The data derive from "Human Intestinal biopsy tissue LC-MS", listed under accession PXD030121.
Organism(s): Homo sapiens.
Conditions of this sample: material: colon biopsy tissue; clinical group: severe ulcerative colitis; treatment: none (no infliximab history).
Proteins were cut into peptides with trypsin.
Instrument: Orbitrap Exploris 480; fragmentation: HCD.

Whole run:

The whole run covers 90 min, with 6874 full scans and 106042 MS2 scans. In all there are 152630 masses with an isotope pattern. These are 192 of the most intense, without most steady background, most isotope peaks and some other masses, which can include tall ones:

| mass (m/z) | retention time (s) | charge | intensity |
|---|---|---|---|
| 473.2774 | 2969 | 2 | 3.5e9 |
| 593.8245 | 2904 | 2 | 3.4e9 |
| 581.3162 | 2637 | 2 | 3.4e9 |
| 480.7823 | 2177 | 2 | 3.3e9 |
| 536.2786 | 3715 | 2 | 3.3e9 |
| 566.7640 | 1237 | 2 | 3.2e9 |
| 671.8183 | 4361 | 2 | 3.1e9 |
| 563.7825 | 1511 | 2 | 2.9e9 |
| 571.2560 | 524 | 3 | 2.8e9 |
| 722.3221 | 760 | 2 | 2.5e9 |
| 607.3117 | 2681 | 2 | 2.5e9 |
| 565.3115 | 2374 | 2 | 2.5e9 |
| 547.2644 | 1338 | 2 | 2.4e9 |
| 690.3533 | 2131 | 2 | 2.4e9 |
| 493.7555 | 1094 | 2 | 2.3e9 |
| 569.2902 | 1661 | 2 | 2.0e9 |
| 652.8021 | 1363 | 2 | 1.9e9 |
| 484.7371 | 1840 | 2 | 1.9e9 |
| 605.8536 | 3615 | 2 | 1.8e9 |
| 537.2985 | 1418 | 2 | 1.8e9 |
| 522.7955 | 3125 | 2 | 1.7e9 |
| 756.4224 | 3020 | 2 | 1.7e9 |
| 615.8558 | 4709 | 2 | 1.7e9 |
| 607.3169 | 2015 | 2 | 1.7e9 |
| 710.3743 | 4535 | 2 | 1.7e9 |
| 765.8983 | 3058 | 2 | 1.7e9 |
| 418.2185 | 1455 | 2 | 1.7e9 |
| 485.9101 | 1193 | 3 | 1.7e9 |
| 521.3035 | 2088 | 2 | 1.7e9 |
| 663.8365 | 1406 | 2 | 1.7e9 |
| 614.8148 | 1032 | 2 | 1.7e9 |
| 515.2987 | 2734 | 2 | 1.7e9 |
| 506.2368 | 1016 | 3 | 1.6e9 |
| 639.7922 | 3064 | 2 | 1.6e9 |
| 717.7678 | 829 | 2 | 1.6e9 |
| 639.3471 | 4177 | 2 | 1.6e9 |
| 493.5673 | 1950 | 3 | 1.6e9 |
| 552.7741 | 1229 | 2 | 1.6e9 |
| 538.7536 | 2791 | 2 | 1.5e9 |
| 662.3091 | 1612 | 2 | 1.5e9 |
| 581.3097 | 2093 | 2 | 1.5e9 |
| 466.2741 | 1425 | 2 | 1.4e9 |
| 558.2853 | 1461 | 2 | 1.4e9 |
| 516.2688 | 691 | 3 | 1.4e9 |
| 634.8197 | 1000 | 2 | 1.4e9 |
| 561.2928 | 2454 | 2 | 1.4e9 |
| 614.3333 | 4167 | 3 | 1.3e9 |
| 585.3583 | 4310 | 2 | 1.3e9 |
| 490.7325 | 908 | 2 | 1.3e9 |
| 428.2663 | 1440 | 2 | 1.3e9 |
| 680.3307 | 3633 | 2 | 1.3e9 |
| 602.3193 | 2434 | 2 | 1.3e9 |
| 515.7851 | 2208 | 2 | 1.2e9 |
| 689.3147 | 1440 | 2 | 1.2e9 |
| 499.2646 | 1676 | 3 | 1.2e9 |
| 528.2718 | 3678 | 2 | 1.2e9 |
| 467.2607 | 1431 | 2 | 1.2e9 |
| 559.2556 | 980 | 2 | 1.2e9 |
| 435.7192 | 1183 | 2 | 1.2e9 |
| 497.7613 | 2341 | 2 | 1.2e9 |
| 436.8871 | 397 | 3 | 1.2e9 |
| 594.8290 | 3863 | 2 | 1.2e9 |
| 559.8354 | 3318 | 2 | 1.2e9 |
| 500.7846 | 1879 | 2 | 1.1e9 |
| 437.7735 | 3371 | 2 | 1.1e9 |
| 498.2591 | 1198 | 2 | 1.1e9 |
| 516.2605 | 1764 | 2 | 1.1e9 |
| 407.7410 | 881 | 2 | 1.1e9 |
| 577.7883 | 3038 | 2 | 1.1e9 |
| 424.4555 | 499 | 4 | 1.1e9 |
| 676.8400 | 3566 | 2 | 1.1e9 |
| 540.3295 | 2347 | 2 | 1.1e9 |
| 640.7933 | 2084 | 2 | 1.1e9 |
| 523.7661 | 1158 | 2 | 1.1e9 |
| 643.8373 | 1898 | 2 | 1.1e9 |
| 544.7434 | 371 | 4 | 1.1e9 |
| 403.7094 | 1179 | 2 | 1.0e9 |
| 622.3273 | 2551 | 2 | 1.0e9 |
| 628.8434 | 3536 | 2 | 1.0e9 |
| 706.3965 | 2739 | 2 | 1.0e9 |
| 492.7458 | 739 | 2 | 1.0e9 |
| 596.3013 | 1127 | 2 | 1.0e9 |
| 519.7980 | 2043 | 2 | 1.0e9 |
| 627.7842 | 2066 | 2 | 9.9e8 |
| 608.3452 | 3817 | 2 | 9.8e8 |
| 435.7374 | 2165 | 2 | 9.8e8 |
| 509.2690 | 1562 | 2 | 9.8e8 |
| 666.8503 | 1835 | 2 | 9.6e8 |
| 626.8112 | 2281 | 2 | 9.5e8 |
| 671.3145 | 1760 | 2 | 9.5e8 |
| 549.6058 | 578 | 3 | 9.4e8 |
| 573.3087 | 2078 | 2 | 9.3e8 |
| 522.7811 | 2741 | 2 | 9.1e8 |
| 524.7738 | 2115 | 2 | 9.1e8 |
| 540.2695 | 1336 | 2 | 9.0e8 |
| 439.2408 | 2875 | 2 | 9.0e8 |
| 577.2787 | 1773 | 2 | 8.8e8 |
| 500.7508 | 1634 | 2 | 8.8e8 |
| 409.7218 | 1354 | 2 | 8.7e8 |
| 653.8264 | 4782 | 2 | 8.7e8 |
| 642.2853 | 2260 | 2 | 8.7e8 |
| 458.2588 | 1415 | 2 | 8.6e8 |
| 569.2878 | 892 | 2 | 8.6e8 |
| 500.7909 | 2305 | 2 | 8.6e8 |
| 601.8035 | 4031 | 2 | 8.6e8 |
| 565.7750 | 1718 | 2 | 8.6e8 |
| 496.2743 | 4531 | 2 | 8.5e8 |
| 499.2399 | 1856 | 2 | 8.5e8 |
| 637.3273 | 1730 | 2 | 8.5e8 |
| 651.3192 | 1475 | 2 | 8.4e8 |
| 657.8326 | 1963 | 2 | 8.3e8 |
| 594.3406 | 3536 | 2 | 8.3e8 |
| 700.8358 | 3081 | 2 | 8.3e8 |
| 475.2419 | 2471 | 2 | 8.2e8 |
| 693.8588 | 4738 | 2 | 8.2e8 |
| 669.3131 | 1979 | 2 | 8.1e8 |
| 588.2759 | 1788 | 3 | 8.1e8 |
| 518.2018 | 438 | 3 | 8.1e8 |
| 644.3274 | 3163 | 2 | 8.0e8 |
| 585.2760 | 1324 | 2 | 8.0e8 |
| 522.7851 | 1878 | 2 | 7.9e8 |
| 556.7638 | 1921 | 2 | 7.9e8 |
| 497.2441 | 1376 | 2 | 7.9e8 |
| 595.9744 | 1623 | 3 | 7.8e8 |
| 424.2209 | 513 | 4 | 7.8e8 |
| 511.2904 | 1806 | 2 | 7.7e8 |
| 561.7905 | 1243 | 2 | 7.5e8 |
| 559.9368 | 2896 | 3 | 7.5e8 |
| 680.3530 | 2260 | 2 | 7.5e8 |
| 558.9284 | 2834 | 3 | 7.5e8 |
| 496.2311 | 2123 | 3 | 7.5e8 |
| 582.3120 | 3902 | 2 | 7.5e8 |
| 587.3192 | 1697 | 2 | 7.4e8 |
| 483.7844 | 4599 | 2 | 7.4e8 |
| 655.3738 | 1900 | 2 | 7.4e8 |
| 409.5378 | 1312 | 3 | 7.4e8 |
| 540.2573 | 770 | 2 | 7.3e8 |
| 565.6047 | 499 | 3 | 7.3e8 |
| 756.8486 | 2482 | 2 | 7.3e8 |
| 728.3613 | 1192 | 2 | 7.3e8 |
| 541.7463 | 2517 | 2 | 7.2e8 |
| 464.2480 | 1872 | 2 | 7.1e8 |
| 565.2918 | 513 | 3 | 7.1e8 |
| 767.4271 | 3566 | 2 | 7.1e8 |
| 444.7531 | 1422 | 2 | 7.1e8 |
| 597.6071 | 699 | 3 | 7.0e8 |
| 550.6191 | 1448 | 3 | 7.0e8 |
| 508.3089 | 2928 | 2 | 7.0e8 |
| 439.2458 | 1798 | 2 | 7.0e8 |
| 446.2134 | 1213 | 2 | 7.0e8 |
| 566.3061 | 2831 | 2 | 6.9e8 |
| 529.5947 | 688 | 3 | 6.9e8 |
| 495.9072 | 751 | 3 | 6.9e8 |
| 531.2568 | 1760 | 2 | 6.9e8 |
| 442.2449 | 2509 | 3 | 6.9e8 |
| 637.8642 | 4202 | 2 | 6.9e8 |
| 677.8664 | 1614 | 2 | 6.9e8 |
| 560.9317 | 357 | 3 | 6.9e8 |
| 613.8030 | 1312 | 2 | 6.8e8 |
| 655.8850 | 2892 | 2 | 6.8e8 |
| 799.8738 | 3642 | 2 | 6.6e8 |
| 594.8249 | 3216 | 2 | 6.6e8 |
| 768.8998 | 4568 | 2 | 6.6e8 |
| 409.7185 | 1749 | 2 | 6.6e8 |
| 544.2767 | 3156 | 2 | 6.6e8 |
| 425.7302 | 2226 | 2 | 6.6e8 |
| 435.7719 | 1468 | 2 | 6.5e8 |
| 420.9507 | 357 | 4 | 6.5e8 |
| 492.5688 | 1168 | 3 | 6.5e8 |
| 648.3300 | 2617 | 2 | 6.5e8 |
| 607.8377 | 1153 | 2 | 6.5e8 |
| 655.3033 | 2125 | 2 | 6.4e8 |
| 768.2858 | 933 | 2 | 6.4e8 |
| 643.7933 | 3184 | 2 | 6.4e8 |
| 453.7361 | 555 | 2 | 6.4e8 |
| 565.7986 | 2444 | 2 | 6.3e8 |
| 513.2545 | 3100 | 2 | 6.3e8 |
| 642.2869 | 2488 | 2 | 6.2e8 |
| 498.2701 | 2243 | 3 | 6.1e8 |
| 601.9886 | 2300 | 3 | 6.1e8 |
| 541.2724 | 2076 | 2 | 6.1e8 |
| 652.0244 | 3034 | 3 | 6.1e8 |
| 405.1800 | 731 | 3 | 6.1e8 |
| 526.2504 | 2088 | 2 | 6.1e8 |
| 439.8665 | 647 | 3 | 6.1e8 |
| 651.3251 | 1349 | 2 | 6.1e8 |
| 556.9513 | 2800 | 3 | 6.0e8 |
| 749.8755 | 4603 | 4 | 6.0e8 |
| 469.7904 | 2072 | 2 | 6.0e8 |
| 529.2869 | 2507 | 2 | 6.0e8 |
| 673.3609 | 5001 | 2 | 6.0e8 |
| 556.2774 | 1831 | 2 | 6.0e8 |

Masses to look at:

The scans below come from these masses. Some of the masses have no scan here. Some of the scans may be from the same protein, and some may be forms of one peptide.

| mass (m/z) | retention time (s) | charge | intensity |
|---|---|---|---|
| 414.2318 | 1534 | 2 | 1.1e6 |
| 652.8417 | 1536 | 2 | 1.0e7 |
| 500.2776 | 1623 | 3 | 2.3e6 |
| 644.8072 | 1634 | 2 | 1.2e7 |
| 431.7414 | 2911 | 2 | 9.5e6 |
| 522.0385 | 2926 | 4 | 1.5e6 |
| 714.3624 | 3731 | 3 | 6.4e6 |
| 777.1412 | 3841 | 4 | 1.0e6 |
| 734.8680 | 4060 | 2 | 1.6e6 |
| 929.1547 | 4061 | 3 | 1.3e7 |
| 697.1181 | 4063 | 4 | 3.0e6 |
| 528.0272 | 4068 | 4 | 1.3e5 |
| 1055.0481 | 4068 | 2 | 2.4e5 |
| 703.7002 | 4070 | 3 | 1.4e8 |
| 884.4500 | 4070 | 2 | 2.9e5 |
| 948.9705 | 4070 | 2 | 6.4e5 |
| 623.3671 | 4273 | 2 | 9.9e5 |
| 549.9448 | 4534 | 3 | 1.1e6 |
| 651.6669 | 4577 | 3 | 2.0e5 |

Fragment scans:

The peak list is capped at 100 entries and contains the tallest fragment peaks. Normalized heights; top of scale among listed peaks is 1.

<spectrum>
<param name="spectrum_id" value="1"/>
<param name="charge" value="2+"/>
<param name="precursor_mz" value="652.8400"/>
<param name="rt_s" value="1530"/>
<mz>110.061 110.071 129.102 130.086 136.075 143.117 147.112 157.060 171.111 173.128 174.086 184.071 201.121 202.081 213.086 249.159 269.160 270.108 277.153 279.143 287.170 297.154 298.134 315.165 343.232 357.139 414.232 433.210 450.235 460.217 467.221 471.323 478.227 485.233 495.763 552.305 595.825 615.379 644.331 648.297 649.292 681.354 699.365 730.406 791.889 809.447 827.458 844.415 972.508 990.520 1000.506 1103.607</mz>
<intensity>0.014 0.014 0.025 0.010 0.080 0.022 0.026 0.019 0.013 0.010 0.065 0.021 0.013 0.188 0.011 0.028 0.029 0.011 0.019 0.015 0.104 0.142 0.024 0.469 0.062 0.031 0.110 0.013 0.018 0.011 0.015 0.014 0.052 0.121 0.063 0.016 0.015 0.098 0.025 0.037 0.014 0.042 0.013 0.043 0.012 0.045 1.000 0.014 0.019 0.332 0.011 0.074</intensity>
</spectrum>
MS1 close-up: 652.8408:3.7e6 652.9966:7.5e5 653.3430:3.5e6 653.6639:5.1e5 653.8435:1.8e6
Explained peaks:
| m/z | ion |
|---|---|
| 129.102 | y(1)-H2O |
| 130.086 | y(1)-NH3 |
| 136.075 | Imm-Y |
| 147.112 | y(1) |
| 173.128 | int SL-CO |
| 174.086 | a(2) |
| 184.071 | b(2)-H2O |
| 201.121 | int SL |
| 202.081 | b(2) |
| 213.086 | int PD |
| 249.159 | int LY-CO |
| 270.108 | int PDG |
| 277.153 | int LY |
| 287.170 | a(3) |
| 297.154 | b(3)-H2O |
| 315.165 | b(3) |
| 343.232 | y(3) |
| 357.139 | int PDGS |
| 414.232 | y(8)^2+ |
| 450.235 | a(4) |
| 460.217 | b(4)-H2O |
| 471.323 | y(4) |
| 478.227 | b(4) |
| 485.233 | int PDGSK |
| 495.763 | y(9)^2+ |
| 552.305 | y(10)^2+ |
| 595.825 | y(11)^2+ |
| 615.379 | y(6) |
| 644.331 | prec-NH3^2+ |
| 730.406 | y(7) |
| 809.447 | y(8)-H2O |
| 827.458 | y(8) |
| 972.508 | y(9)-H2O |
| 990.520 | y(9) |
| 1103.607 | y(10) |
Putative peptide: NSLYPDGSKPVK
P(correct): 0.99
Protein: Transgelin (TAGLN, Q01995)

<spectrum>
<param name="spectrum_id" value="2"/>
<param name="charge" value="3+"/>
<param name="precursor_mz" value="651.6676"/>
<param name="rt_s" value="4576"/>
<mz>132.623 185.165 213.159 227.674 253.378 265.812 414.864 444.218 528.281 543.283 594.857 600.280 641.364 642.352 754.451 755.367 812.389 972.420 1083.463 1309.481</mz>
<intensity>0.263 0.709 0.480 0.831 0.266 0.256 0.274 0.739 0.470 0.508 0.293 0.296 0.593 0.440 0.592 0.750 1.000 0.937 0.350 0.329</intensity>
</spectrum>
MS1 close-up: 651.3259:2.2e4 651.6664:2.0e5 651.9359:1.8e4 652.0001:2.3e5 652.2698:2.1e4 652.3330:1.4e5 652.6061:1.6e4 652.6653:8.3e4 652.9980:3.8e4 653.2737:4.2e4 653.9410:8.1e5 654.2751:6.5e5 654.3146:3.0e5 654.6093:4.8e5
Explained peaks:
| m/z | ion |
|---|---|
| 185.165 | a(2) |
| 213.159 | b(2) |
| 444.218 | y(4) |
| 528.281 | b(4) |
| 543.283 | y(5) |
| 600.280 | y(11)^2+ |
| 641.364 | b(5) |
| 754.451 | b(6) |
| 755.367 | y(7) |
| 812.389 | y(8) |
| 972.420 | y(9) |
Putative peptide: LVEWIIVQC(+57.02)GPDVGRPD
P(correct): 0.99
Protein: Transgelin (TAGLN, Q01995)

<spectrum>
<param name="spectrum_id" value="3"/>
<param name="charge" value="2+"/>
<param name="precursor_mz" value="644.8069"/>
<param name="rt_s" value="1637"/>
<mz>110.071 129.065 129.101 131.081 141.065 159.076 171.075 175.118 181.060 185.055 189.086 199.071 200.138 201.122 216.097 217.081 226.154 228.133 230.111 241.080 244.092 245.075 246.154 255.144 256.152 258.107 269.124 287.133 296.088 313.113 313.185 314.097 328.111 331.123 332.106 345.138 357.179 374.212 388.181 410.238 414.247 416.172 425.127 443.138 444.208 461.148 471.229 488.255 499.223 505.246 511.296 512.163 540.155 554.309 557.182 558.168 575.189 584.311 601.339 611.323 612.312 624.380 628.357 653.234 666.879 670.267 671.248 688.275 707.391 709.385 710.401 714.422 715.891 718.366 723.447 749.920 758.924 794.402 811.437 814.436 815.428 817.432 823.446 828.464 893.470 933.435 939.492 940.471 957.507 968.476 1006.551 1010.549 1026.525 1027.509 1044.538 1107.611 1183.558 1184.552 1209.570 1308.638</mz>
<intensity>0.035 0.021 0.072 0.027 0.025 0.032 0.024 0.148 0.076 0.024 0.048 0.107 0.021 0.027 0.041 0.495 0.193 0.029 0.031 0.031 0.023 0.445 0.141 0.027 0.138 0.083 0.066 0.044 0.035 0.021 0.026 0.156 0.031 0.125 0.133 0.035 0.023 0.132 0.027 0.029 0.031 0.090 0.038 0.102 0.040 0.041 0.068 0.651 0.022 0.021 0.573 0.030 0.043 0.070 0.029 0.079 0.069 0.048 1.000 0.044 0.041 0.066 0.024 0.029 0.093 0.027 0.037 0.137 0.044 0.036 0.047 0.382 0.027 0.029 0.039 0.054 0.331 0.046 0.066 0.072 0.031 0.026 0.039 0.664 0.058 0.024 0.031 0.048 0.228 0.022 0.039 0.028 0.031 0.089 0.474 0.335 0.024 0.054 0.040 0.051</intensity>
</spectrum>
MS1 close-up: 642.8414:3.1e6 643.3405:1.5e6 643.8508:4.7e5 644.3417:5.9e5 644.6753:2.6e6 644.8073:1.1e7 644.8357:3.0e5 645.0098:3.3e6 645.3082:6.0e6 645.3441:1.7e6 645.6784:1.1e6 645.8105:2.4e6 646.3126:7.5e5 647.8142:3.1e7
Explained peaks:
| m/z | ion |
|---|---|
| 175.118 | y(1) |
| 200.138 | int NL-CO |
| 216.097 | int EN-CO |
| 217.081 | a(2) |
| 228.133 | int NL |
| 244.092 | int EN |
| 245.075 | b(2) |
| 246.154 | y(2) |
| 313.113 | int SEN-H2O |
| 314.097 | b(3)-H2O |
| 331.123 | int SEN |
| 332.106 | b(3) |
| 374.212 | y(3) |
| 443.138 | b(4)-H2O |
| 444.208 | int SENL |
| 461.148 | b(4) |
| 471.229 | y(4)-NH3 |
| 488.255 | y(4) |
| 557.182 | b(5)-H2O |
| 558.168 | b(5)-NH3 |
| 575.189 | b(5) |
| 584.311 | y(5)-NH3 |
| 601.339 | y(5) |
| 670.267 | b(6)-H2O |
| 671.248 | b(6)-NH3 |
| 688.275 | b(6) |
| 714.422 | y(6) |
| 811.437 | y(7)-NH3 |
| 828.464 | y(7) |
| 939.492 | y(8)-H2O |
| 940.471 | y(8)-NH3 |
| 957.507 | y(8) |
| 1026.525 | y(9)-H2O |
| 1027.509 | y(9)-NH3 |
| 1044.538 | y(9) |
Putative peptide: DESENLLNQAR
P(correct): 0.99
Protein: Laminin subunit alpha-4 (LAMA4, Q16363)
Probably mixed in: ASQEPSPKPGTEVIPAAPR [z=3] - b(2) 159.076, b(3) 287.133, y(4) 414.247, b(4) 416.172, y(5) 511.296, y(6) 624.380, y(7) 723.447, y(11) 1107.611, b(12) 1209.570, b(13) 1308.638

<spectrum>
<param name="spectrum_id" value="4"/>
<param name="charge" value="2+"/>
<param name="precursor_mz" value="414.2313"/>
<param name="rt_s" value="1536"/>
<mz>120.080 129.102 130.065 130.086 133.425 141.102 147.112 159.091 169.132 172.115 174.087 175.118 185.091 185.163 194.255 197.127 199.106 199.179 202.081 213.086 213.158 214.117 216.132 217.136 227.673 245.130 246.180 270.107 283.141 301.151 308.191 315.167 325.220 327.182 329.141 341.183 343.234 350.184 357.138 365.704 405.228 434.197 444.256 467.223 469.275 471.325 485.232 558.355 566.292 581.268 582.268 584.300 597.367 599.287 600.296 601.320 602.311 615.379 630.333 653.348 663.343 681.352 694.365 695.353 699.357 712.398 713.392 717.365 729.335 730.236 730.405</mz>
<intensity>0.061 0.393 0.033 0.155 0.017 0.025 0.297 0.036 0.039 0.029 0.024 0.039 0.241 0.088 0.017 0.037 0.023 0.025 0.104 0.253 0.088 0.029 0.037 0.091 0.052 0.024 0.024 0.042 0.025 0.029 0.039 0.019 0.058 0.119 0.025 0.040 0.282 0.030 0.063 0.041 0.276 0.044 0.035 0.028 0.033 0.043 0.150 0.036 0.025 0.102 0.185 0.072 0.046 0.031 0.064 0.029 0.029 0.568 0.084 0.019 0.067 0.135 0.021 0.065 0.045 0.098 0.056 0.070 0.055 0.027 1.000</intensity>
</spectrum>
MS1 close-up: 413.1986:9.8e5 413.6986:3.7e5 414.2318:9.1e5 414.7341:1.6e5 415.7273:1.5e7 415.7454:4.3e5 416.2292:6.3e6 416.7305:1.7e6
Relative to scan 1, the neutral mass is about 477.22 Da lighter. The peaks in common include scan 1's y(1), y(3), y(4), y(6) and y(7).
Explained peaks:
| m/z | ion |
|---|---|
| 129.102 | y(1)-H2O |
| 130.086 | y(1)-NH3 |
| 147.112 | y(1) |
| 169.132 | int PV-CO |
| 185.091 | a(2) |
| 197.127 | int PV |
| 213.086 | b(2) |
| 216.132 | int SK |
| 246.180 | y(2) |
| 270.107 | b(3) |
| 308.191 | y(6)^2+ |
| 325.220 | y(3)-H2O |
| 329.141 | a(4) |
| 341.183 | b(7)^2+ |
| 343.234 | y(3) |
| 357.138 | b(4) |
| 365.704 | y(7)^2+ |
| 405.228 | prec-H2O^2+ |
| 467.223 | b(5)-H2O |
| 471.325 | y(4) |
| 485.232 | b(5) |
| 558.355 | y(5) |
| 597.367 | y(6)-H2O |
| 615.379 | y(6) |
| 663.343 | b(7)-H2O |
| 681.352 | b(7) |
| 712.398 | y(7)-H2O |
| 730.405 | y(7) |
Putative peptide: PDGSKPVK
P(correct): 0.99
Protein: Transgelin (TAGLN, Q01995)

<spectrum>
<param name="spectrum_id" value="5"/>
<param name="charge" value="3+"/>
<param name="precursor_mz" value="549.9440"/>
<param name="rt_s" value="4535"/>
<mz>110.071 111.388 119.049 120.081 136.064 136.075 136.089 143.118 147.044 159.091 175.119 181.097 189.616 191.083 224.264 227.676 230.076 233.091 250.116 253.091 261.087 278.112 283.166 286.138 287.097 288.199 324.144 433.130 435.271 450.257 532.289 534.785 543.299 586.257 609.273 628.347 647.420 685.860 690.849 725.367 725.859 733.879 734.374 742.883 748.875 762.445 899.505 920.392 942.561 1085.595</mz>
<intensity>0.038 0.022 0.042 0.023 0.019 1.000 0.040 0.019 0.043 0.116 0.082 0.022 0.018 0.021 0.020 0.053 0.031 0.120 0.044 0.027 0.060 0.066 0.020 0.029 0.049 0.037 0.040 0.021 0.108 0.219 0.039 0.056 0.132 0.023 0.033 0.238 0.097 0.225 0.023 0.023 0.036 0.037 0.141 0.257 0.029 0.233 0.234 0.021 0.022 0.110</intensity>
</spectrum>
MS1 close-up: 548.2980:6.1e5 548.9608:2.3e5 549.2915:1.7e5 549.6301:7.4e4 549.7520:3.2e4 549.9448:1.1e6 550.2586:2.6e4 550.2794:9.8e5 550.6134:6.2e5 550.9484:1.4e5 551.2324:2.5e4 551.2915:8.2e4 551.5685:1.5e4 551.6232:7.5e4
Explained peaks:
| m/z | ion |
|---|---|
| 110.071 | Imm-H |
| 120.081 | Imm-F |
| 136.075 | Imm-Y |
| 159.091 | Imm-W |
| 175.119 | y(1) |
| 230.076 | int ND |
| 250.116 | a(2) |
| 253.091 | int HD |
| 261.087 | b(2)-NH3 |
| 278.112 | b(2) |
| 286.138 | int DGL |
| 287.097 | int NDG |
| 288.199 | y(2) |
| 324.144 | int WH |
| 433.130 | b(4)-NH3 |
| 435.271 | y(3) |
| 450.257 | y(7)^2+ |
| 534.785 | y(8)-NH3^2+ |
| 543.299 | y(8)^2+ |
| 628.347 | y(10)^2+ |
| 647.420 | y(5) |
| 685.860 | y(11)^2+ |
| 733.879 | y(12)-H2O^2+ |
| 734.374 | y(12)-NH3^2+ |
| 742.883 | y(12)^2+ |
| 762.445 | y(6) |
| 899.505 | y(7) |
| 1085.595 | y(8) |
Putative peptide: YNDGLWHDVIFIR
P(correct): 0.99
Protein: Laminin subunit alpha-4 (LAMA4, Q16363)

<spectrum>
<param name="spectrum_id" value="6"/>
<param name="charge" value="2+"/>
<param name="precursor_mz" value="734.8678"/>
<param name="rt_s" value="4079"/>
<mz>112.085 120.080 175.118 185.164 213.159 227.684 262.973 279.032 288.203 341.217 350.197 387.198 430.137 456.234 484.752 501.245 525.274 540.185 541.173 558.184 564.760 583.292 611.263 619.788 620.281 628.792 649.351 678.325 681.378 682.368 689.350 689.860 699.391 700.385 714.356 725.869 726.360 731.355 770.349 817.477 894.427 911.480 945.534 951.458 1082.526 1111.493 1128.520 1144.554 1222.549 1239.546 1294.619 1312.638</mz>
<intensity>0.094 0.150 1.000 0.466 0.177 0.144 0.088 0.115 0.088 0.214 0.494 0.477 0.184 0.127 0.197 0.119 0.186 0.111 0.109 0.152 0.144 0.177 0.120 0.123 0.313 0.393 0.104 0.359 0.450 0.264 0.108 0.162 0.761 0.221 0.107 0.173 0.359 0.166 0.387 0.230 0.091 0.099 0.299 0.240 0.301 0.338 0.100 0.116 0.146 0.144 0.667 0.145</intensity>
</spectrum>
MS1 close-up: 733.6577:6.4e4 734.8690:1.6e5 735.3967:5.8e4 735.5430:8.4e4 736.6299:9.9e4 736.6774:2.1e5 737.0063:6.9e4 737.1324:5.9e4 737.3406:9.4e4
Explained peaks:
| m/z | ion |
|---|---|
| 112.085 | Imm-R-NH3 |
| 175.118 | y(1) |
| 185.164 | a(2) |
| 213.159 | b(2) |
| 341.217 | b(3) |
| 350.197 | y(6)^2+ |
| 387.198 | y(3) |
| 430.137 | int C(+57.02)GPD |
| 456.234 | y(8)^2+ |
| 484.752 | y(9)^2+ |
| 501.245 | b(4) |
| 525.274 | int PDVGR |
| 564.760 | y(10)^2+ |
| 583.292 | y(5)-NH3 |
| 619.788 | y(11)-H2O^2+ |
| 620.281 | y(11)-NH3^2+ |
| 628.792 | y(11)^2+ |
| 678.325 | y(12)^2+ |
| 681.378 | y(6)-H2O |
| 682.368 | y(6)-NH3 |
| 699.391 | y(6) |
| 725.869 | prec-H2O^2+ |
| 726.360 | prec-NH3^2+ |
| 770.349 | b(7) |
| 894.427 | y(8)-NH3 |
| 951.458 | y(9)-NH3 |
| 1082.526 | b(10) |
| 1111.493 | y(10)-NH3 |
| 1128.520 | y(10) |
| 1239.546 | y(11)-NH3 |
| 1294.619 | b(12) |
Putative peptide: IVQC(+57.02)GPDVGRPDR
P(correct): 0.99
Protein: Transgelin (TAGLN, Q01995)

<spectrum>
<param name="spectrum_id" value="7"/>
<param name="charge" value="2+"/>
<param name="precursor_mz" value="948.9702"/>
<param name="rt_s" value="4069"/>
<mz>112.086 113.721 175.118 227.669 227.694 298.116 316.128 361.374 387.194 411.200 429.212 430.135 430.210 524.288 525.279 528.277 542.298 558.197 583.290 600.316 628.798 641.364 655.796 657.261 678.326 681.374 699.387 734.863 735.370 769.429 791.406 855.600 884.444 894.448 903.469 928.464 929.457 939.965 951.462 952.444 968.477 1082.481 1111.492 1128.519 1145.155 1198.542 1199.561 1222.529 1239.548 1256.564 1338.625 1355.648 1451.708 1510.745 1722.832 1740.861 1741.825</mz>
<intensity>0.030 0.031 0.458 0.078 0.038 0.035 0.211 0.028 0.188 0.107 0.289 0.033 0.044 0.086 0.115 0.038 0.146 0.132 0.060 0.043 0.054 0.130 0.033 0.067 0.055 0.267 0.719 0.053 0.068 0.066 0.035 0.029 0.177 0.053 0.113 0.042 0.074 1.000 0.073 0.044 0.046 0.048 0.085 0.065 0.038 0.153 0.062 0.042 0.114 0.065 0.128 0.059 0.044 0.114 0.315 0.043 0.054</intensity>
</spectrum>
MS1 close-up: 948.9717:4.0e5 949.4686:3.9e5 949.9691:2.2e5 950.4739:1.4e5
Relative to scan 6, this peptide measures about 428.20 Da heavier. Recurring here: scan 6's y(1), y(3), y(6), y(10), y(11)^2+ and y(12)^2+. Moved by the same mass: scan 6's b(2) to 641.364 (b(5) here), b(3) to 769.429 (b(6) here), b(4) to 929.457 (b(7) here), b(7) to 1198.542 (b(10) here), b(10) to 1510.745 (b(13) here).
Explained peaks:
| m/z | ion |
|---|---|
| 112.086 | Imm-R-NH3 |
| 175.118 | y(1) |
| 298.116 | b(2)-H2O |
| 316.128 | b(2) |
| 387.194 | y(3) |
| 411.200 | b(3)-H2O |
| 429.212 | b(3) |
| 430.135 | int C(+57.02)GPD |
| 524.288 | b(4)-H2O |
| 525.279 | int PDVGR |
| 542.298 | b(4) |
| 583.290 | y(5)-NH3 |
| 600.316 | y(5) |
| 628.798 | y(11)^2+ |
| 641.364 | b(5) |
| 678.326 | y(12)^2+ |
| 681.374 | y(6)-H2O |
| 699.387 | y(6) |
| 734.863 | y(13)^2+ |
| 735.370 | y(13)^2+ isotope |
| 769.429 | b(6) |
| 791.406 | y(14)^2+ |
| 884.444 | y(15)^2+ |
| 894.448 | y(8)-NH3 |
| 929.457 | b(7) |
| 939.965 | prec-H2O^2+ |
| 951.462 | y(9)-NH3 |
| 968.477 | y(9) |
| 1111.492 | y(10)-NH3 |
| 1128.519 | y(10) |
| 1198.542 | b(10) |
| 1239.548 | y(11)-NH3 |
| 1256.564 | y(11) |
| 1338.625 | y(12)-NH3 |
| 1355.648 | y(12) |
| 1451.708 | y(13)-NH3 |
| 1510.745 | b(13) |
| 1722.832 | b(15) |
Putative peptide: EWIIVQC(+57.02)GPDVGRPDR
P(correct): 0.99
Protein: Transgelin (TAGLN, Q01995)

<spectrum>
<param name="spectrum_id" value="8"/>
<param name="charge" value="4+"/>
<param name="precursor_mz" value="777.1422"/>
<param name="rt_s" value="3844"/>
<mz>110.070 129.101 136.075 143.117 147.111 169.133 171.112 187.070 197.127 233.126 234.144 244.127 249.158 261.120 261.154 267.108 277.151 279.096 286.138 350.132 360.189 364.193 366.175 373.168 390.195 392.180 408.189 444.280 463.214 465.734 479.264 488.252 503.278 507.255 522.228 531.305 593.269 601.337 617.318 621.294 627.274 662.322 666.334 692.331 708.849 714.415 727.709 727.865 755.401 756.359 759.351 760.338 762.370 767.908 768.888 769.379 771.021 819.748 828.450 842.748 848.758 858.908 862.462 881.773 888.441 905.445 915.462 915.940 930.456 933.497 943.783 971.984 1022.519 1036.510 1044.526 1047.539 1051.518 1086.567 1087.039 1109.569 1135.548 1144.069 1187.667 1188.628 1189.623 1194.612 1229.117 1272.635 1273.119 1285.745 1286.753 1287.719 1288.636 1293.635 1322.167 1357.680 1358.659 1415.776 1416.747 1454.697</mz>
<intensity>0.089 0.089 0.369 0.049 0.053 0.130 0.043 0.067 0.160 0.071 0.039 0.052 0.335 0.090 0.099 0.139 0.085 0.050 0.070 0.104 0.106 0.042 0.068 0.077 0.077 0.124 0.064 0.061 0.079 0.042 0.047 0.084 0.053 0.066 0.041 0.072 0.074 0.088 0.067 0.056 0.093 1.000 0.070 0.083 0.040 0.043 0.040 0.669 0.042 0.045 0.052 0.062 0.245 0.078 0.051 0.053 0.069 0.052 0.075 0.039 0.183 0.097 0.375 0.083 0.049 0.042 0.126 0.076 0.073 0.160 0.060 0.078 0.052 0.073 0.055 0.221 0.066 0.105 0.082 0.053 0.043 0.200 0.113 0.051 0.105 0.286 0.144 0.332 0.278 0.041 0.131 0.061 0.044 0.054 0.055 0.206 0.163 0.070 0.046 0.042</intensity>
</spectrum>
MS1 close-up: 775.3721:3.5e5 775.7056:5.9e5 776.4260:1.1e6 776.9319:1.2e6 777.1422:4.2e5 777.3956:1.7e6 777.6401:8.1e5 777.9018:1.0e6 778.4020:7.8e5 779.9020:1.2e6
Relative to scan 3, this peptide measures about 1816.94 Da heavier. The peaks in common include scan 3's y(4), y(5), y(6), y(7) and y(9).
Explained peaks:
| m/z | ion |
|---|---|
| 110.070 | Imm-H |
| 136.075 | Imm-Y |
| 244.127 | int VSG |
| 249.158 | a(2) |
| 277.151 | b(2) |
| 286.138 | int DAV |
| 350.132 | int YDA |
| 364.193 | a(3) |
| 373.168 | int KDE |
| 392.180 | b(3) |
| 463.214 | b(4) |
| 479.264 | y(8)^2+ |
| 488.252 | y(4) |
| 601.337 | y(5) |
| 708.849 | y(12)^2+ |
| 714.415 | y(6) |
| 768.888 | y(13)-NH3^2+ |
| 819.748 | y(21)^3+ |
| 828.450 | y(7) |
| 848.758 | y(22)^3+ |
| 858.908 | y(14)^2+ |
| 881.773 | y(23)^3+ |
| 905.445 | y(24)^3+ |
| 915.462 | y(15)^2+ |
| 943.783 | y(25)^3+ |
| 971.984 | y(16)^2+ |
| 1022.519 | b(18)-H2O^2+ |
| 1044.526 | y(9) |
| 1086.567 | y(18)^2+ |
| 1135.548 | y(19)-NH3^2+ |
| 1144.069 | y(19)^2+ |
| 1229.117 | y(21)^2+ |
| 1272.635 | y(22)^2+ |
| 1288.636 | y(11) |
| 1322.167 | y(23)^2+ |
| 1357.680 | y(24)^2+ |
Putative peptide: IYDAVSGIDTQIIYHKDESENLLNQAR
P(correct): 0.99
Protein: Laminin subunit alpha-4 (LAMA4, Q16363)
Probably mixed in: VPYFNAPVYLENK [z=2] - y(1) 147.111, b(2) 197.127, y(2) 261.154, b(3) 360.189, y(3) 390.195, y(4) 503.278, b(4) 507.255, b(6) 692.331, y(7) 862.462, y(8) 933.497, y(9) 1047.539, b(9) 1051.518, y(10) 1194.612, b(11) 1293.635

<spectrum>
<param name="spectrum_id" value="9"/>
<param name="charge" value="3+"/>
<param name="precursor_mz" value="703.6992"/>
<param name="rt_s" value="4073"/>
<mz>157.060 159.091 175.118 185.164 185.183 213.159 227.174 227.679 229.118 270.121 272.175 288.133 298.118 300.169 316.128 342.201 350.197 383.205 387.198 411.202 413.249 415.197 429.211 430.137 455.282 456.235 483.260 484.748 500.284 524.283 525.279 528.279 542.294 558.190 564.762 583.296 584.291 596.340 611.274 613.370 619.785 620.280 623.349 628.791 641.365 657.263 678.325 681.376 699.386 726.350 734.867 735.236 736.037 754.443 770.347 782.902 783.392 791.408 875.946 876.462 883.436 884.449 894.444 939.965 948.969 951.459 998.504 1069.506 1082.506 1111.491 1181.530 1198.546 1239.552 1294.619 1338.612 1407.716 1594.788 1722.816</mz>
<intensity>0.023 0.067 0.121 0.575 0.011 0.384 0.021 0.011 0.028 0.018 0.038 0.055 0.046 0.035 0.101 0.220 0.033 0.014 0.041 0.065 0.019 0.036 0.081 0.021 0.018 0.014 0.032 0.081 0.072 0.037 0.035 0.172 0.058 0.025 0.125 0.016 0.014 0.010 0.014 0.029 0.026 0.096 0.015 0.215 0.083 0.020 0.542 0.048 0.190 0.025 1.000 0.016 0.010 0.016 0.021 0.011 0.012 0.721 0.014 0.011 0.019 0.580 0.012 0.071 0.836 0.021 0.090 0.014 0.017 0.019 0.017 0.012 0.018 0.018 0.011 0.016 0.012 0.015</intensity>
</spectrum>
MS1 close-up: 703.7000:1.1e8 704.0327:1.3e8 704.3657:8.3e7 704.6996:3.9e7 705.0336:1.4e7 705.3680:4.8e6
Against scan 2, the neutral mass is about 156.09 Da heavier. The peaks in common include that scan's b(2), b(4), b(5) and b(6). Shifted by that mass, divided by the ion's charge: that scan's y(5) to 699.386 (y(6) here), y(11)^2+ to 678.325 (y(12)^2+ here).
Explained peaks:
| m/z | ion |
|---|---|
| 159.091 | Imm-W |
| 175.118 | y(1) |
| 185.164 | a(2) |
| 213.159 | b(2) |
| 227.174 | int II |
| 229.118 | int VE |
| 272.175 | int WI-CO |
| 288.133 | int EW-CO |
| 298.118 | int EW-H2O |
| 300.169 | int WI |
| 316.128 | int EW |
| 342.201 | b(3) |
| 350.197 | y(6)^2+ |
| 387.198 | y(3) |
| 411.202 | int EWI-H2O |
| 415.197 | int VEW |
| 429.211 | int EWI |
| 430.137 | int C(+57.02)GPD |
| 456.235 | y(8)^2+ |
| 484.748 | y(9)^2+ |
| 500.284 | a(4) |
| 525.279 | int PDVGR |
| 528.279 | b(4) |
| 542.294 | int EWII |
| 564.762 | y(10)^2+ |
| 583.296 | y(5)-NH3 |
| 613.370 | a(5) |
| 619.785 | y(11)-H2O^2+ |
| 620.280 | y(11)-NH3^2+ |
| 623.349 | b(5)-H2O |
| 628.791 | y(11)^2+ |
| 641.365 | b(5) |
| 678.325 | y(12)^2+ |
| 681.376 | y(6)-H2O |
| 699.386 | y(6) |
| 726.350 | y(13)-NH3^2+ |
| 734.867 | y(13)^2+ |
| 754.443 | b(6) |
| 782.902 | y(14)-NH3^2+ |
| 791.408 | y(14)^2+ |
| 884.449 | y(15)^2+ |
| 894.444 | y(8)-NH3 |
| 939.965 | y(16)-H2O^2+ |
| 948.969 | y(16)^2+ |
| 951.459 | y(9)-NH3 |
| 998.504 | y(17)^2+ |
| 1111.491 | y(10)-NH3 |
| 1239.552 | y(11)-NH3 |
| 1338.612 | y(12)-NH3 |
Putative peptide: LVEWIIVQC(+57.02)GPDVGRPDR
P(correct): 0.99
Protein: Transgelin (TAGLN, Q01995)

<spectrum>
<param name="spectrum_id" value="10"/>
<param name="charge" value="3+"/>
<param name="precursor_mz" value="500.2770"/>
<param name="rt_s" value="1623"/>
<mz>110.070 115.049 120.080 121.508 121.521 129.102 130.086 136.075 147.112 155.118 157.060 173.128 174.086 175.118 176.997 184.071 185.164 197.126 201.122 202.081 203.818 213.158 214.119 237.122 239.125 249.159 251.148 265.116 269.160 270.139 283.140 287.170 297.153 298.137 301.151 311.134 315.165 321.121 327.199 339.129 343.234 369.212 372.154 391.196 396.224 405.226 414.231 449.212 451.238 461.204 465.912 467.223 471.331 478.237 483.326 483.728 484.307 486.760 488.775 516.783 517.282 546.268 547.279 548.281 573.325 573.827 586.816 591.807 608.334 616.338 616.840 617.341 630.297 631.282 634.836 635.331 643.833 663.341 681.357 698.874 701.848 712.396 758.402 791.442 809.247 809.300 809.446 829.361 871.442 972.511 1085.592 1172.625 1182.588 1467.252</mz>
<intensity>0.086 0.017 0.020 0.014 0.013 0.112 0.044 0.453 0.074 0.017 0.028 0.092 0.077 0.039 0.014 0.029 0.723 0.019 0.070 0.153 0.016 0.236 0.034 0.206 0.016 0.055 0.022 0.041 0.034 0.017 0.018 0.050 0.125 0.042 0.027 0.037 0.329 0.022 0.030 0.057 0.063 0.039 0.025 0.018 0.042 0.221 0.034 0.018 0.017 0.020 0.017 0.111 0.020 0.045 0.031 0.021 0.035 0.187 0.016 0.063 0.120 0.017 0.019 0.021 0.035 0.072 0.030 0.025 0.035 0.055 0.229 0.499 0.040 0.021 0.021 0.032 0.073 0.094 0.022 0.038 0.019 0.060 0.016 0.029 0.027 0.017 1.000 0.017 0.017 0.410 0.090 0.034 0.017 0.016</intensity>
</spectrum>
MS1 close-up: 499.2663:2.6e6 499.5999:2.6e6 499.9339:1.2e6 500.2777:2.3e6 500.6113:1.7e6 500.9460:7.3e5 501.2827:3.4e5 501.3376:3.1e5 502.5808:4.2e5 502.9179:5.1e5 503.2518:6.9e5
Against scan 1, the neutral mass is about 194.14 Da heavier. Shared peaks include scan 1's y(1), y(3) and y(4).
Explained peaks:
| m/z | ion |
|---|---|
| 129.102 | y(1)-H2O |
| 130.086 | y(1)-NH3 |
| 136.075 | Imm-Y |
| 147.112 | y(1) |
| 173.128 | int SL-CO |
| 174.086 | int NS-CO |
| 184.071 | int NS-H2O |
| 185.164 | a(2) |
| 197.126 | int PV |
| 201.122 | int SL |
| 202.081 | int NS |
| 213.158 | b(2) |
| 214.119 | int VN |
| 283.140 | int VNS-H2O |
| 297.153 | int NSL-H2O |
| 301.151 | int VNS |
| 315.165 | int NSL |
| 327.199 | b(3) |
| 339.129 | int PD(-18.01)GS |
| 343.234 | y(3) |
| 396.224 | b(4)-H2O |
| 405.226 | y(8)^2+ |
| 414.231 | b(4) |
| 467.223 | int PD(-18.01)GSK |
| 471.331 | y(4) |
| 486.760 | y(9)^2+ |
| 586.816 | y(11)^2+ |
| 634.836 | y(12)-H2O^2+ |
| 635.331 | y(12)-NH3^2+ |
| 643.833 | y(12)^2+ |
| 712.396 | y(7) |
| 791.442 | y(8)-H2O |
| 809.446 | y(8) |
| 972.511 | y(9) |
| 1085.592 | y(10) |
| 1172.625 | y(11) |
Putative peptide: LVNSLYPD(-18.01)GSKPVK
P(correct): 0.50
Competing matches: LVNSLYPDGS(-18.01)KPVK 0.40
The doubt is over which residue is modified.
Protein: Transgelin (TAGLN, Q01995)

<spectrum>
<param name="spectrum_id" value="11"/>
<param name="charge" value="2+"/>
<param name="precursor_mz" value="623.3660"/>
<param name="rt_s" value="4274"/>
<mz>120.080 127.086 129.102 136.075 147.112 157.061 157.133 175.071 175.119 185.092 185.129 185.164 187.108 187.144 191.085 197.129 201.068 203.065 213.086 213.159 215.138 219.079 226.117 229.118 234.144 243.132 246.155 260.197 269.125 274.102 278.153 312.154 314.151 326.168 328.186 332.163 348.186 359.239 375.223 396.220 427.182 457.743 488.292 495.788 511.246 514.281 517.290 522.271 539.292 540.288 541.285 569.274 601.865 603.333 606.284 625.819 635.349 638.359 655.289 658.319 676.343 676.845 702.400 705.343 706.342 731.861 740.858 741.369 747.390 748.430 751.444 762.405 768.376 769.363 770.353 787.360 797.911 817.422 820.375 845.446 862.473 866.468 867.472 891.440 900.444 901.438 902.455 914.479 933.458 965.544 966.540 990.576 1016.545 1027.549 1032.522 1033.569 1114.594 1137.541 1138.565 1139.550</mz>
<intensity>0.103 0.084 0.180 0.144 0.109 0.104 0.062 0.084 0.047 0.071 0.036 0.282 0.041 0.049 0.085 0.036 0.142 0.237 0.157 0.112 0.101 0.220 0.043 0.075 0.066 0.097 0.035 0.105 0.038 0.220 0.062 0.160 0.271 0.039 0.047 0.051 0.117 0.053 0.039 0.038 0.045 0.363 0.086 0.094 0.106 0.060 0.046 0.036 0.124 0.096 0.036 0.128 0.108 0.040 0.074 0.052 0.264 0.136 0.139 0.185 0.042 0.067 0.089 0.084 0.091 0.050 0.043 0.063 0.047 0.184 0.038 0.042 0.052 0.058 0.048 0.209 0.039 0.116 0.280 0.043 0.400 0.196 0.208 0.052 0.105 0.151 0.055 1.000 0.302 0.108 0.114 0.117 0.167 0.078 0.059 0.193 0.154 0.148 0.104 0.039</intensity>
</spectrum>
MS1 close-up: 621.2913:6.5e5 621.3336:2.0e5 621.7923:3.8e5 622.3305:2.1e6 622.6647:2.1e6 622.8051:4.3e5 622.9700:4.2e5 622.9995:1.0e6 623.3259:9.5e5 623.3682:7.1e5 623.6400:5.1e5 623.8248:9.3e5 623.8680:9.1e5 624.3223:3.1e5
Explained peaks:
| m/z | ion |
|---|---|
| 120.080 | Imm-F |
| 175.119 | y(1) |
| 185.164 | a(2) |
| 213.159 | b(2) |
| 246.155 | y(2) |
| 359.239 | y(3) |
| 517.290 | y(8)^2+ |
| 635.349 | y(5) |
| 748.430 | y(6) |
| 845.446 | y(7)-NH3 |
| 862.473 | y(7) |
| 1016.545 | y(8)-NH3 |
| 1033.569 | y(8) |
Putative peptide: LVK(+43.01)NLFELAR
P(correct): 0.90
Protein: Vacuolar protein sorting-associated protein 4A (VPS4A, Q9UN37)

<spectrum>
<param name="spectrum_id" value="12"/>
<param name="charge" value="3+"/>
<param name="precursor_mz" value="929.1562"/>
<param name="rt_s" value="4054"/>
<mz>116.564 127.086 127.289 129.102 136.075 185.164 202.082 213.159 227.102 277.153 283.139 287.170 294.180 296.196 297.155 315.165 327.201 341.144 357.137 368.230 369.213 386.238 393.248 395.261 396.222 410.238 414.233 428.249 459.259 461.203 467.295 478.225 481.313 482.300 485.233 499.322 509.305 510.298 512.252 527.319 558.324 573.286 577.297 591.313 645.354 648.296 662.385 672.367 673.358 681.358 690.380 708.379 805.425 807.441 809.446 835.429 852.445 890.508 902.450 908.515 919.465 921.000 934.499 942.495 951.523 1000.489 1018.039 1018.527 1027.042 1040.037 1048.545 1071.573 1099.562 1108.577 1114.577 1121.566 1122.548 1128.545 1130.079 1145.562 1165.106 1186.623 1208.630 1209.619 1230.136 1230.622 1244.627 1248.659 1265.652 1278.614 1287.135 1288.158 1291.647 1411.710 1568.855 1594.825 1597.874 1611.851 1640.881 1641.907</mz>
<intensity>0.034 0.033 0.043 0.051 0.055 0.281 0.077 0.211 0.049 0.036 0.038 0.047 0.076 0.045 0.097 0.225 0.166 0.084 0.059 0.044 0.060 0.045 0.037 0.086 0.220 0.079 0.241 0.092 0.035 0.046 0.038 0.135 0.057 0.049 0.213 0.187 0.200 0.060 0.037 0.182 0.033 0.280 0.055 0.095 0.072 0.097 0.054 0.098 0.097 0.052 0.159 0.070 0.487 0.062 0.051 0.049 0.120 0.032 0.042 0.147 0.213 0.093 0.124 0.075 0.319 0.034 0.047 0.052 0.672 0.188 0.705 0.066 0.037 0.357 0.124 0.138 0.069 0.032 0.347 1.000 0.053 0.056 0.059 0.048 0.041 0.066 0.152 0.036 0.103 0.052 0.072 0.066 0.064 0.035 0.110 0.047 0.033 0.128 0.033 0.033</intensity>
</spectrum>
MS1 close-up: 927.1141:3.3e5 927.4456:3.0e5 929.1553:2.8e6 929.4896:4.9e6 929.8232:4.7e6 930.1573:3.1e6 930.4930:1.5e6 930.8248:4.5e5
Explained peaks:
| m/z | ion |
|---|---|
| 129.102 | y(1)-H2O |
| 136.075 | Imm-Y |
| 185.164 | a(2) |
| 202.082 | int NS |
| 213.159 | b(2) |
| 227.102 | int PE |
| 277.153 | y(2)-NH3 |
| 294.180 | y(2) |
| 297.155 | y(5)-H2O^2+ |
| 315.165 | int NSL |
| 327.201 | b(3) |
| 341.144 | int PEN |
| 357.137 | int PDGS |
| 368.230 | int PVK(+43.01) |
| 386.238 | a(4) |
| 393.248 | y(3) |
| 396.222 | b(4)-H2O |
| 414.233 | b(4) |
| 467.295 | int PVK(+43.01)V |
| 478.225 | int NSLY |
| 485.233 | int PDGSK |
| 499.322 | a(5) |
| 509.305 | b(5)-H2O |
| 510.298 | b(5)-NH3 |
| 512.252 | int PPSMV |
| 527.319 | b(5) |
| 573.286 | y(10)^2+ |
| 662.385 | a(6) |
| 672.367 | b(6)-H2O |
| 673.358 | b(6)-NH3 |
| 690.380 | b(6) |
| 708.379 | y(6) |
| 805.425 | y(7) |
| 902.450 | b(8) |
| 919.465 | y(8) |
| 942.495 | y(17)^2+ |
| 1040.037 | y(19)-NH3^2+ |
| 1048.545 | y(19)^2+ |
| 1121.566 | y(20)-NH3^2+ |
| 1128.545 | y(10)-NH3 |
| 1130.079 | y(20)^2+ |
| 1145.562 | y(10) |
| 1186.623 | y(21)^2+ |
| 1230.136 | y(22)^2+ |
| 1244.627 | y(11) |
| 1287.135 | y(23)^2+ |
| 1594.825 | y(14)-NH3 |
| 1611.851 | y(14) |
| 1640.881 | b(15) |
Putative peptide: LVNSLYPDGSKPVK(+43.01)VPENPPSMVFK
P(correct): 0.85
Competing matches: none of these 0.15
Protein: Transgelin (TAGLN, Q01995)

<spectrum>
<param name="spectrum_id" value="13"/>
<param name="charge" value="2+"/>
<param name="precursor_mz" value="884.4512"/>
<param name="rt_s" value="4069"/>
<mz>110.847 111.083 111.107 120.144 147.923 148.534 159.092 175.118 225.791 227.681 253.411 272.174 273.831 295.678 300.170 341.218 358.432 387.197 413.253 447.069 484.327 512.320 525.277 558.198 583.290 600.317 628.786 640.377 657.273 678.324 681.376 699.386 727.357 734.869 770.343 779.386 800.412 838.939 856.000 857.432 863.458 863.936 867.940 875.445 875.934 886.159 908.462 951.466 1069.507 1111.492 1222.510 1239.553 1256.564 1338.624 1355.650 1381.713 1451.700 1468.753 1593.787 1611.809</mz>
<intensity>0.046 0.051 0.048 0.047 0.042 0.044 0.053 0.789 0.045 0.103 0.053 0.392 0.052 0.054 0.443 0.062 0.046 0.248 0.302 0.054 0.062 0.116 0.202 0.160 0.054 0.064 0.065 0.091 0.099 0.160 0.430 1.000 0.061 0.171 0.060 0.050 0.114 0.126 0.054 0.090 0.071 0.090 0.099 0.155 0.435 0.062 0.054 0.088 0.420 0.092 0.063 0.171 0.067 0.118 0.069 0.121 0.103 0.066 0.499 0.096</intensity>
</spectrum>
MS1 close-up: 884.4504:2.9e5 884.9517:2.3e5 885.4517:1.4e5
Against scan 7, this peptide measures about 129.04 Da lighter. The two peak together, so the shorter may have broken off the longer in the ion source. Shared peaks include that scan's y(3), y(5), y(6), y(11), y(11)^2+, y(12), y(12)^2+ and y(13)^2+. Moved by the same mass: that scan's b(3) to 300.170 (b(2) here), b(4) to 413.253 (b(3) here), b(5) to 512.320 (b(4) here), b(6) to 640.377 (b(5) here), b(7) to 800.412 (b(6) here).
Explained peaks:
| m/z | ion |
|---|---|
| 159.092 | Imm-W |
| 175.118 | y(1) |
| 272.174 | a(2) |
| 300.170 | b(2) |
| 341.218 | int IVQ |
| 387.197 | y(3) |
| 413.253 | b(3) |
| 484.327 | a(4) |
| 512.320 | b(4) |
| 525.277 | int PDVGR |
| 583.290 | y(5)-NH3 |
| 600.317 | y(5) |
| 628.786 | y(11)^2+ |
| 640.377 | b(5) |
| 678.324 | y(12)^2+ |
| 681.376 | y(6)-H2O |
| 699.386 | y(6) |
| 734.869 | y(13)^2+ |
| 800.412 | b(6) |
| 857.432 | b(7) |
| 875.445 | prec-H2O^2+ |
| 875.934 | prec-NH3^2+ |
| 951.466 | y(9)-NH3 |
| 1069.507 | b(9) |
| 1111.492 | y(10)-NH3 |
| 1239.553 | y(11)-NH3 |
| 1256.564 | y(11) |
| 1338.624 | y(12)-NH3 |
| 1355.650 | y(12) |
| 1381.713 | b(12) |
| 1451.700 | y(13)-NH3 |
| 1593.787 | b(14) |
Putative peptide: WIIVQC(+57.02)GPDVGRPDR
P(correct): 0.99
Protein: Transgelin (TAGLN, Q01995)

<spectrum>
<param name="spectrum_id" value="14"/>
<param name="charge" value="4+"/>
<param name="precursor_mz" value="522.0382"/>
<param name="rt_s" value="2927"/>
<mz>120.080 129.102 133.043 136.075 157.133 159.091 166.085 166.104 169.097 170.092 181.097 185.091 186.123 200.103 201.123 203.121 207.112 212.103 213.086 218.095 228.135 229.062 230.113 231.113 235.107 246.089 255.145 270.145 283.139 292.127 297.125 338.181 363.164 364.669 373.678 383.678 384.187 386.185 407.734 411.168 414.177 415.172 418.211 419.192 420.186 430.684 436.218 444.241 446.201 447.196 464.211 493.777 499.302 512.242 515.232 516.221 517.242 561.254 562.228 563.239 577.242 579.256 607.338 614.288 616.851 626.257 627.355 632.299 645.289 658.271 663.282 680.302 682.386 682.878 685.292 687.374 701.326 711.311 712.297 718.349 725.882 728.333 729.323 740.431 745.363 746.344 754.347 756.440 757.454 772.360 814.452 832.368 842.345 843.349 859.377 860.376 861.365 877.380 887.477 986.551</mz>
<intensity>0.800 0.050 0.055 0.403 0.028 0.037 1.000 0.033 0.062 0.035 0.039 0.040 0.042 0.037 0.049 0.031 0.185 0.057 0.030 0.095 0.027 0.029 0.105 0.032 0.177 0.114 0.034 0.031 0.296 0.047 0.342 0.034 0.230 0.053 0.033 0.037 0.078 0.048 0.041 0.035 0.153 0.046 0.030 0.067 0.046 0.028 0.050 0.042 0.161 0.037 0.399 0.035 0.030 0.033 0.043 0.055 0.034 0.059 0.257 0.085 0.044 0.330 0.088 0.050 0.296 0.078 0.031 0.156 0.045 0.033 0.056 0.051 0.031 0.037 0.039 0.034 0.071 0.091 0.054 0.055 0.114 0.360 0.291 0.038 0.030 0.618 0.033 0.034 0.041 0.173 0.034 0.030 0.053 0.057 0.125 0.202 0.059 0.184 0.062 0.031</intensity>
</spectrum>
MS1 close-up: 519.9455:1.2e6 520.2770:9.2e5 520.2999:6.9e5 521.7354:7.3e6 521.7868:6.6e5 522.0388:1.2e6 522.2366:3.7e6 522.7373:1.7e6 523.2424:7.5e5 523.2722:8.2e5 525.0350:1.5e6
Explained peaks:
| m/z | ion |
|---|---|
| 444.241 | y(7)^2+ |
| 493.777 | y(8)^2+ |
| 499.302 | y(4) |
| 607.338 | y(11)^2+ |
| 627.355 | b(5) |
| 740.431 | b(6) |
| 756.440 | y(6) |
| 887.477 | y(7) |
| 986.551 | y(8) |
Putative peptide: KLQEQLMGAVVMEKPNIR selected as M+1
P(correct): 0.25
Competing matches: none of these 0.75
Protein: Vacuolar protein sorting-associated protein 4A (VPS4A, Q9UN37), if the peptide is right

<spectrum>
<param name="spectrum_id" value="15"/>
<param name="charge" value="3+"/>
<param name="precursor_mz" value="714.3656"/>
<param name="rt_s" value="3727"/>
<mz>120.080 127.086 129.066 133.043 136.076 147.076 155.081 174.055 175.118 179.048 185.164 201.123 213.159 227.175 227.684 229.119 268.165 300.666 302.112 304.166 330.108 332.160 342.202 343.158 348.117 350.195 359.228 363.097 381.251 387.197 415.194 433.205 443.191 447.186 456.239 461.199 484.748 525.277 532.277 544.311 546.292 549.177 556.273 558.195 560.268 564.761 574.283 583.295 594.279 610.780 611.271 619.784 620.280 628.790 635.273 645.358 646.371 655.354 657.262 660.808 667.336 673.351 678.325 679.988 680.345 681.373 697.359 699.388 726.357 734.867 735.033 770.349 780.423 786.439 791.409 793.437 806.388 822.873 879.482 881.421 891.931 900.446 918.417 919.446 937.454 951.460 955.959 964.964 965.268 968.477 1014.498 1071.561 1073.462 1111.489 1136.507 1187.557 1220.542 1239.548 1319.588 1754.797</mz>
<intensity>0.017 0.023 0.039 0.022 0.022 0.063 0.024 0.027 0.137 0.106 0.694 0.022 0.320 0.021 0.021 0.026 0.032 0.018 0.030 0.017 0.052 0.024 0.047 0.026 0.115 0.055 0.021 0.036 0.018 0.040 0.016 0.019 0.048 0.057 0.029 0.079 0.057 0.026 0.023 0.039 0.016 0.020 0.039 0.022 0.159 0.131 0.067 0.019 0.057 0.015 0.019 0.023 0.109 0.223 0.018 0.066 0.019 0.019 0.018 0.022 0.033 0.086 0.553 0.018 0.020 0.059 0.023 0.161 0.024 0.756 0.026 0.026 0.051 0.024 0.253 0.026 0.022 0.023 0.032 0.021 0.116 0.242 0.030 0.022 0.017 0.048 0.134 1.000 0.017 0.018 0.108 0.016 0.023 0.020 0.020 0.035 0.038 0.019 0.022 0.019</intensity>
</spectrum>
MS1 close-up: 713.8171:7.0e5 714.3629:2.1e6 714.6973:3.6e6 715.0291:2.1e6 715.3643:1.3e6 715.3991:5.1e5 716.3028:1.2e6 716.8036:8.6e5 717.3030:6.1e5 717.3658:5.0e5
Compared with scan 9, the neutral mass is about 32.00 Da heavier. Shared peaks include that scan's y(6)^2+, y(8)^2+, y(9)^2+, y(10)^2+, y(11)^2+, y(12)^2+, y(13)^2+ and y(14)^2+. Moved by the same mass, divided by the ion's charge: scan 9's b(4) to 560.268, b(5) to 673.351, b(6) to 786.439, y(15)^2+ to 900.446, y(16)^2+ to 964.964.
Explained peaks:
| m/z | ion |
|---|---|
| 127.086 | int GP-CO |
| 133.043 | Imm-C(cam) |
| 155.081 | int GP |
| 175.118 | y(1) |
| 185.164 | a(2) |
| 201.123 | int VE-CO |
| 213.159 | b(2) |
| 227.175 | int II |
| 229.119 | int VE |
| 300.666 | y(5)^2+ |
| 304.166 | int W(+31.99)I-CO |
| 330.108 | int EW(+31.99)-H2O |
| 332.160 | int W(+31.99)I |
| 342.202 | b(3) |
| 348.117 | int EW(+31.99) |
| 350.195 | y(6)^2+ |
| 387.197 | y(3) |
| 443.191 | int EW(+31.99)I-H2O |
| 447.186 | int VEW(+31.99) |
| 456.239 | y(8)^2+ |
| 461.199 | int EW(+31.99)I |
| 484.748 | y(9)^2+ |
| 525.277 | int PDVGR |
| 532.277 | a(4) |
| 544.311 | int W(+31.99)IIV |
| 560.268 | b(4) |
| 564.761 | y(10)^2+ |
| 574.283 | int EW(+31.99)II |
| 583.295 | y(5)-NH3 |
| 619.784 | y(11)-H2O^2+ |
| 620.280 | y(11)-NH3^2+ |
| 628.790 | y(11)^2+ |
| 645.358 | a(5) |
| 673.351 | b(5) |
| 678.325 | y(12)^2+ |
| 681.373 | y(6)-H2O |
| 699.388 | y(6) |
| 726.357 | y(13)-NH3^2+ |
| 734.867 | y(13)^2+ |
| 786.439 | b(6) |
| 791.409 | y(14)^2+ |
| 891.931 | y(15)-NH3^2+ |
| 900.446 | y(15)^2+ |
| 951.460 | y(9)-NH3 |
| 955.959 | y(16)-H2O^2+ |
| 964.964 | y(16)^2+ |
| 968.477 | y(9) |
| 1014.498 | y(17)^2+ |
| 1111.489 | y(10)-NH3 |
| 1239.548 | y(11)-NH3 |
Putative peptide: LVEW(+31.99)IIVQC(+57.02)GPDVGRPDR
P(correct): 0.90
Protein: Transgelin (TAGLN, Q01995)

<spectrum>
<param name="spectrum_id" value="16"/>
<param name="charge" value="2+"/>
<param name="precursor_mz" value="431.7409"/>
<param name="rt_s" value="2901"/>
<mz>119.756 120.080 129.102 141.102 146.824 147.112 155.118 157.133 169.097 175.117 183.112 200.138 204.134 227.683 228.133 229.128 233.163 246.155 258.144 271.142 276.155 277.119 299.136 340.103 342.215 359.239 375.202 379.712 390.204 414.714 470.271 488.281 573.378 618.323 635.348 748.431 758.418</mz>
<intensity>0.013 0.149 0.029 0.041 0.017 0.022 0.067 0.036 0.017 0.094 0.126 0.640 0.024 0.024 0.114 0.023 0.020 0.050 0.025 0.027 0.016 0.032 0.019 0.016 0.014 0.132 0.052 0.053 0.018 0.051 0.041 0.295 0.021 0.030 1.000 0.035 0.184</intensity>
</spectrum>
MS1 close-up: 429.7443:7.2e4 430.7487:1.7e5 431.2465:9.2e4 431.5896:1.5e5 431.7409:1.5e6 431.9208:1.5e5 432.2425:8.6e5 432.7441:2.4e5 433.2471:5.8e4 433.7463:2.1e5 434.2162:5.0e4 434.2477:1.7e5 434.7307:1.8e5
Relative to scan 11, this peptide measures about 383.25 Da lighter. Recurring here: that scan's y(1), y(2), y(3), y(5) and y(6).
Explained peaks:
| m/z | ion |
|---|---|
| 120.080 | Imm-F |
| 175.117 | y(1) |
| 200.138 | a(2) |
| 228.133 | b(2) |
| 229.128 | y(2)-NH3 |
| 246.155 | y(2) |
| 277.119 | int FE |
| 342.215 | y(3)-NH3 |
| 359.239 | y(3) |
| 375.202 | b(3) |
| 470.271 | y(4)-H2O |
| 488.281 | y(4) |
| 618.323 | y(5)-NH3 |
| 635.348 | y(5) |
| 748.431 | y(6) |
Putative peptide: NLFELAR
P(correct): 0.99
Protein: Vacuolar protein sorting-associated protein 4A (VPS4A, Q9UN37)

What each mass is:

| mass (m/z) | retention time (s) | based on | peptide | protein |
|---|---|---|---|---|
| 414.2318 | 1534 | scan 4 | PDGSKPVK | TAGLN |
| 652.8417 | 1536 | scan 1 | NSLYPDGSKPVK | TAGLN |
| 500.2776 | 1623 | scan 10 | LVNSLYPD(-18.01)GSKPVK (site uncertain) | TAGLN |
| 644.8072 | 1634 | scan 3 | DESENLLNQAR | LAMA4 |
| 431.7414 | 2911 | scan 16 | NLFELAR | VPS4A |
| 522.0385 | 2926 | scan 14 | KLQEQLMGAVVMEKPNIR selected as M+1 (only a guess) | VPS4A, if the peptide is right |
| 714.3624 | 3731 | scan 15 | LVEW(+31.99)IIVQC(+57.02)GPDVGRPDR | TAGLN |
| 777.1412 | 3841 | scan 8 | IYDAVSGIDTQIIYHKDESENLLNQAR | LAMA4 |
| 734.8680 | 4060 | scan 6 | IVQC(+57.02)GPDVGRPDR | TAGLN |
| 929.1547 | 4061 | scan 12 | LVNSLYPDGSKPVK(+43.01)VPENPPSMVFK | TAGLN |
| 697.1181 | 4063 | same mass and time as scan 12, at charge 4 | LVNSLYPDGSKPVK(+43.01)VPENPPSMVFK | TAGLN |
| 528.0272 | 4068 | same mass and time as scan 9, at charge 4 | LVEWIIVQC(+57.02)GPDVGRPDR | TAGLN |
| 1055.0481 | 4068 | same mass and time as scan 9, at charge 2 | LVEWIIVQC(+57.02)GPDVGRPDR | TAGLN |
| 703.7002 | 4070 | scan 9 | LVEWIIVQC(+57.02)GPDVGRPDR | TAGLN |
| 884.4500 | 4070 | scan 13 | WIIVQC(+57.02)GPDVGRPDR | TAGLN |
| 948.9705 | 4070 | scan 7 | EWIIVQC(+57.02)GPDVGRPDR | TAGLN |
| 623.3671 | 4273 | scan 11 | LVK(+43.01)NLFELAR | VPS4A |
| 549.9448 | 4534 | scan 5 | YNDGLWHDVIFIR | LAMA4 |
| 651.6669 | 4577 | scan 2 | LVEWIIVQC(+57.02)GPDVGRPD | TAGLN |

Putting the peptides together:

- Scans 1, 2, 4, 6, 7, 9, 10, 12, 13 and 15: 9 peptides of Transgelin (TAGLN, Q01995). These scans cover residues 30-47 and 65-89 of its 201 residues.
- Scans 3, 5 and 8: 3 peptides of Laminin subunit alpha-4 (LAMA4, Q16363). These scans cover residues 651-677 and 1548-1560 of its 1823 residues.
- Scans 11 and 16: 2 peptides of Vacuolar protein sorting-associated protein 4A (VPS4A, Q9UN37). These scans cover residues 208-217 of its 437 residues. Scan 14 may belong here too.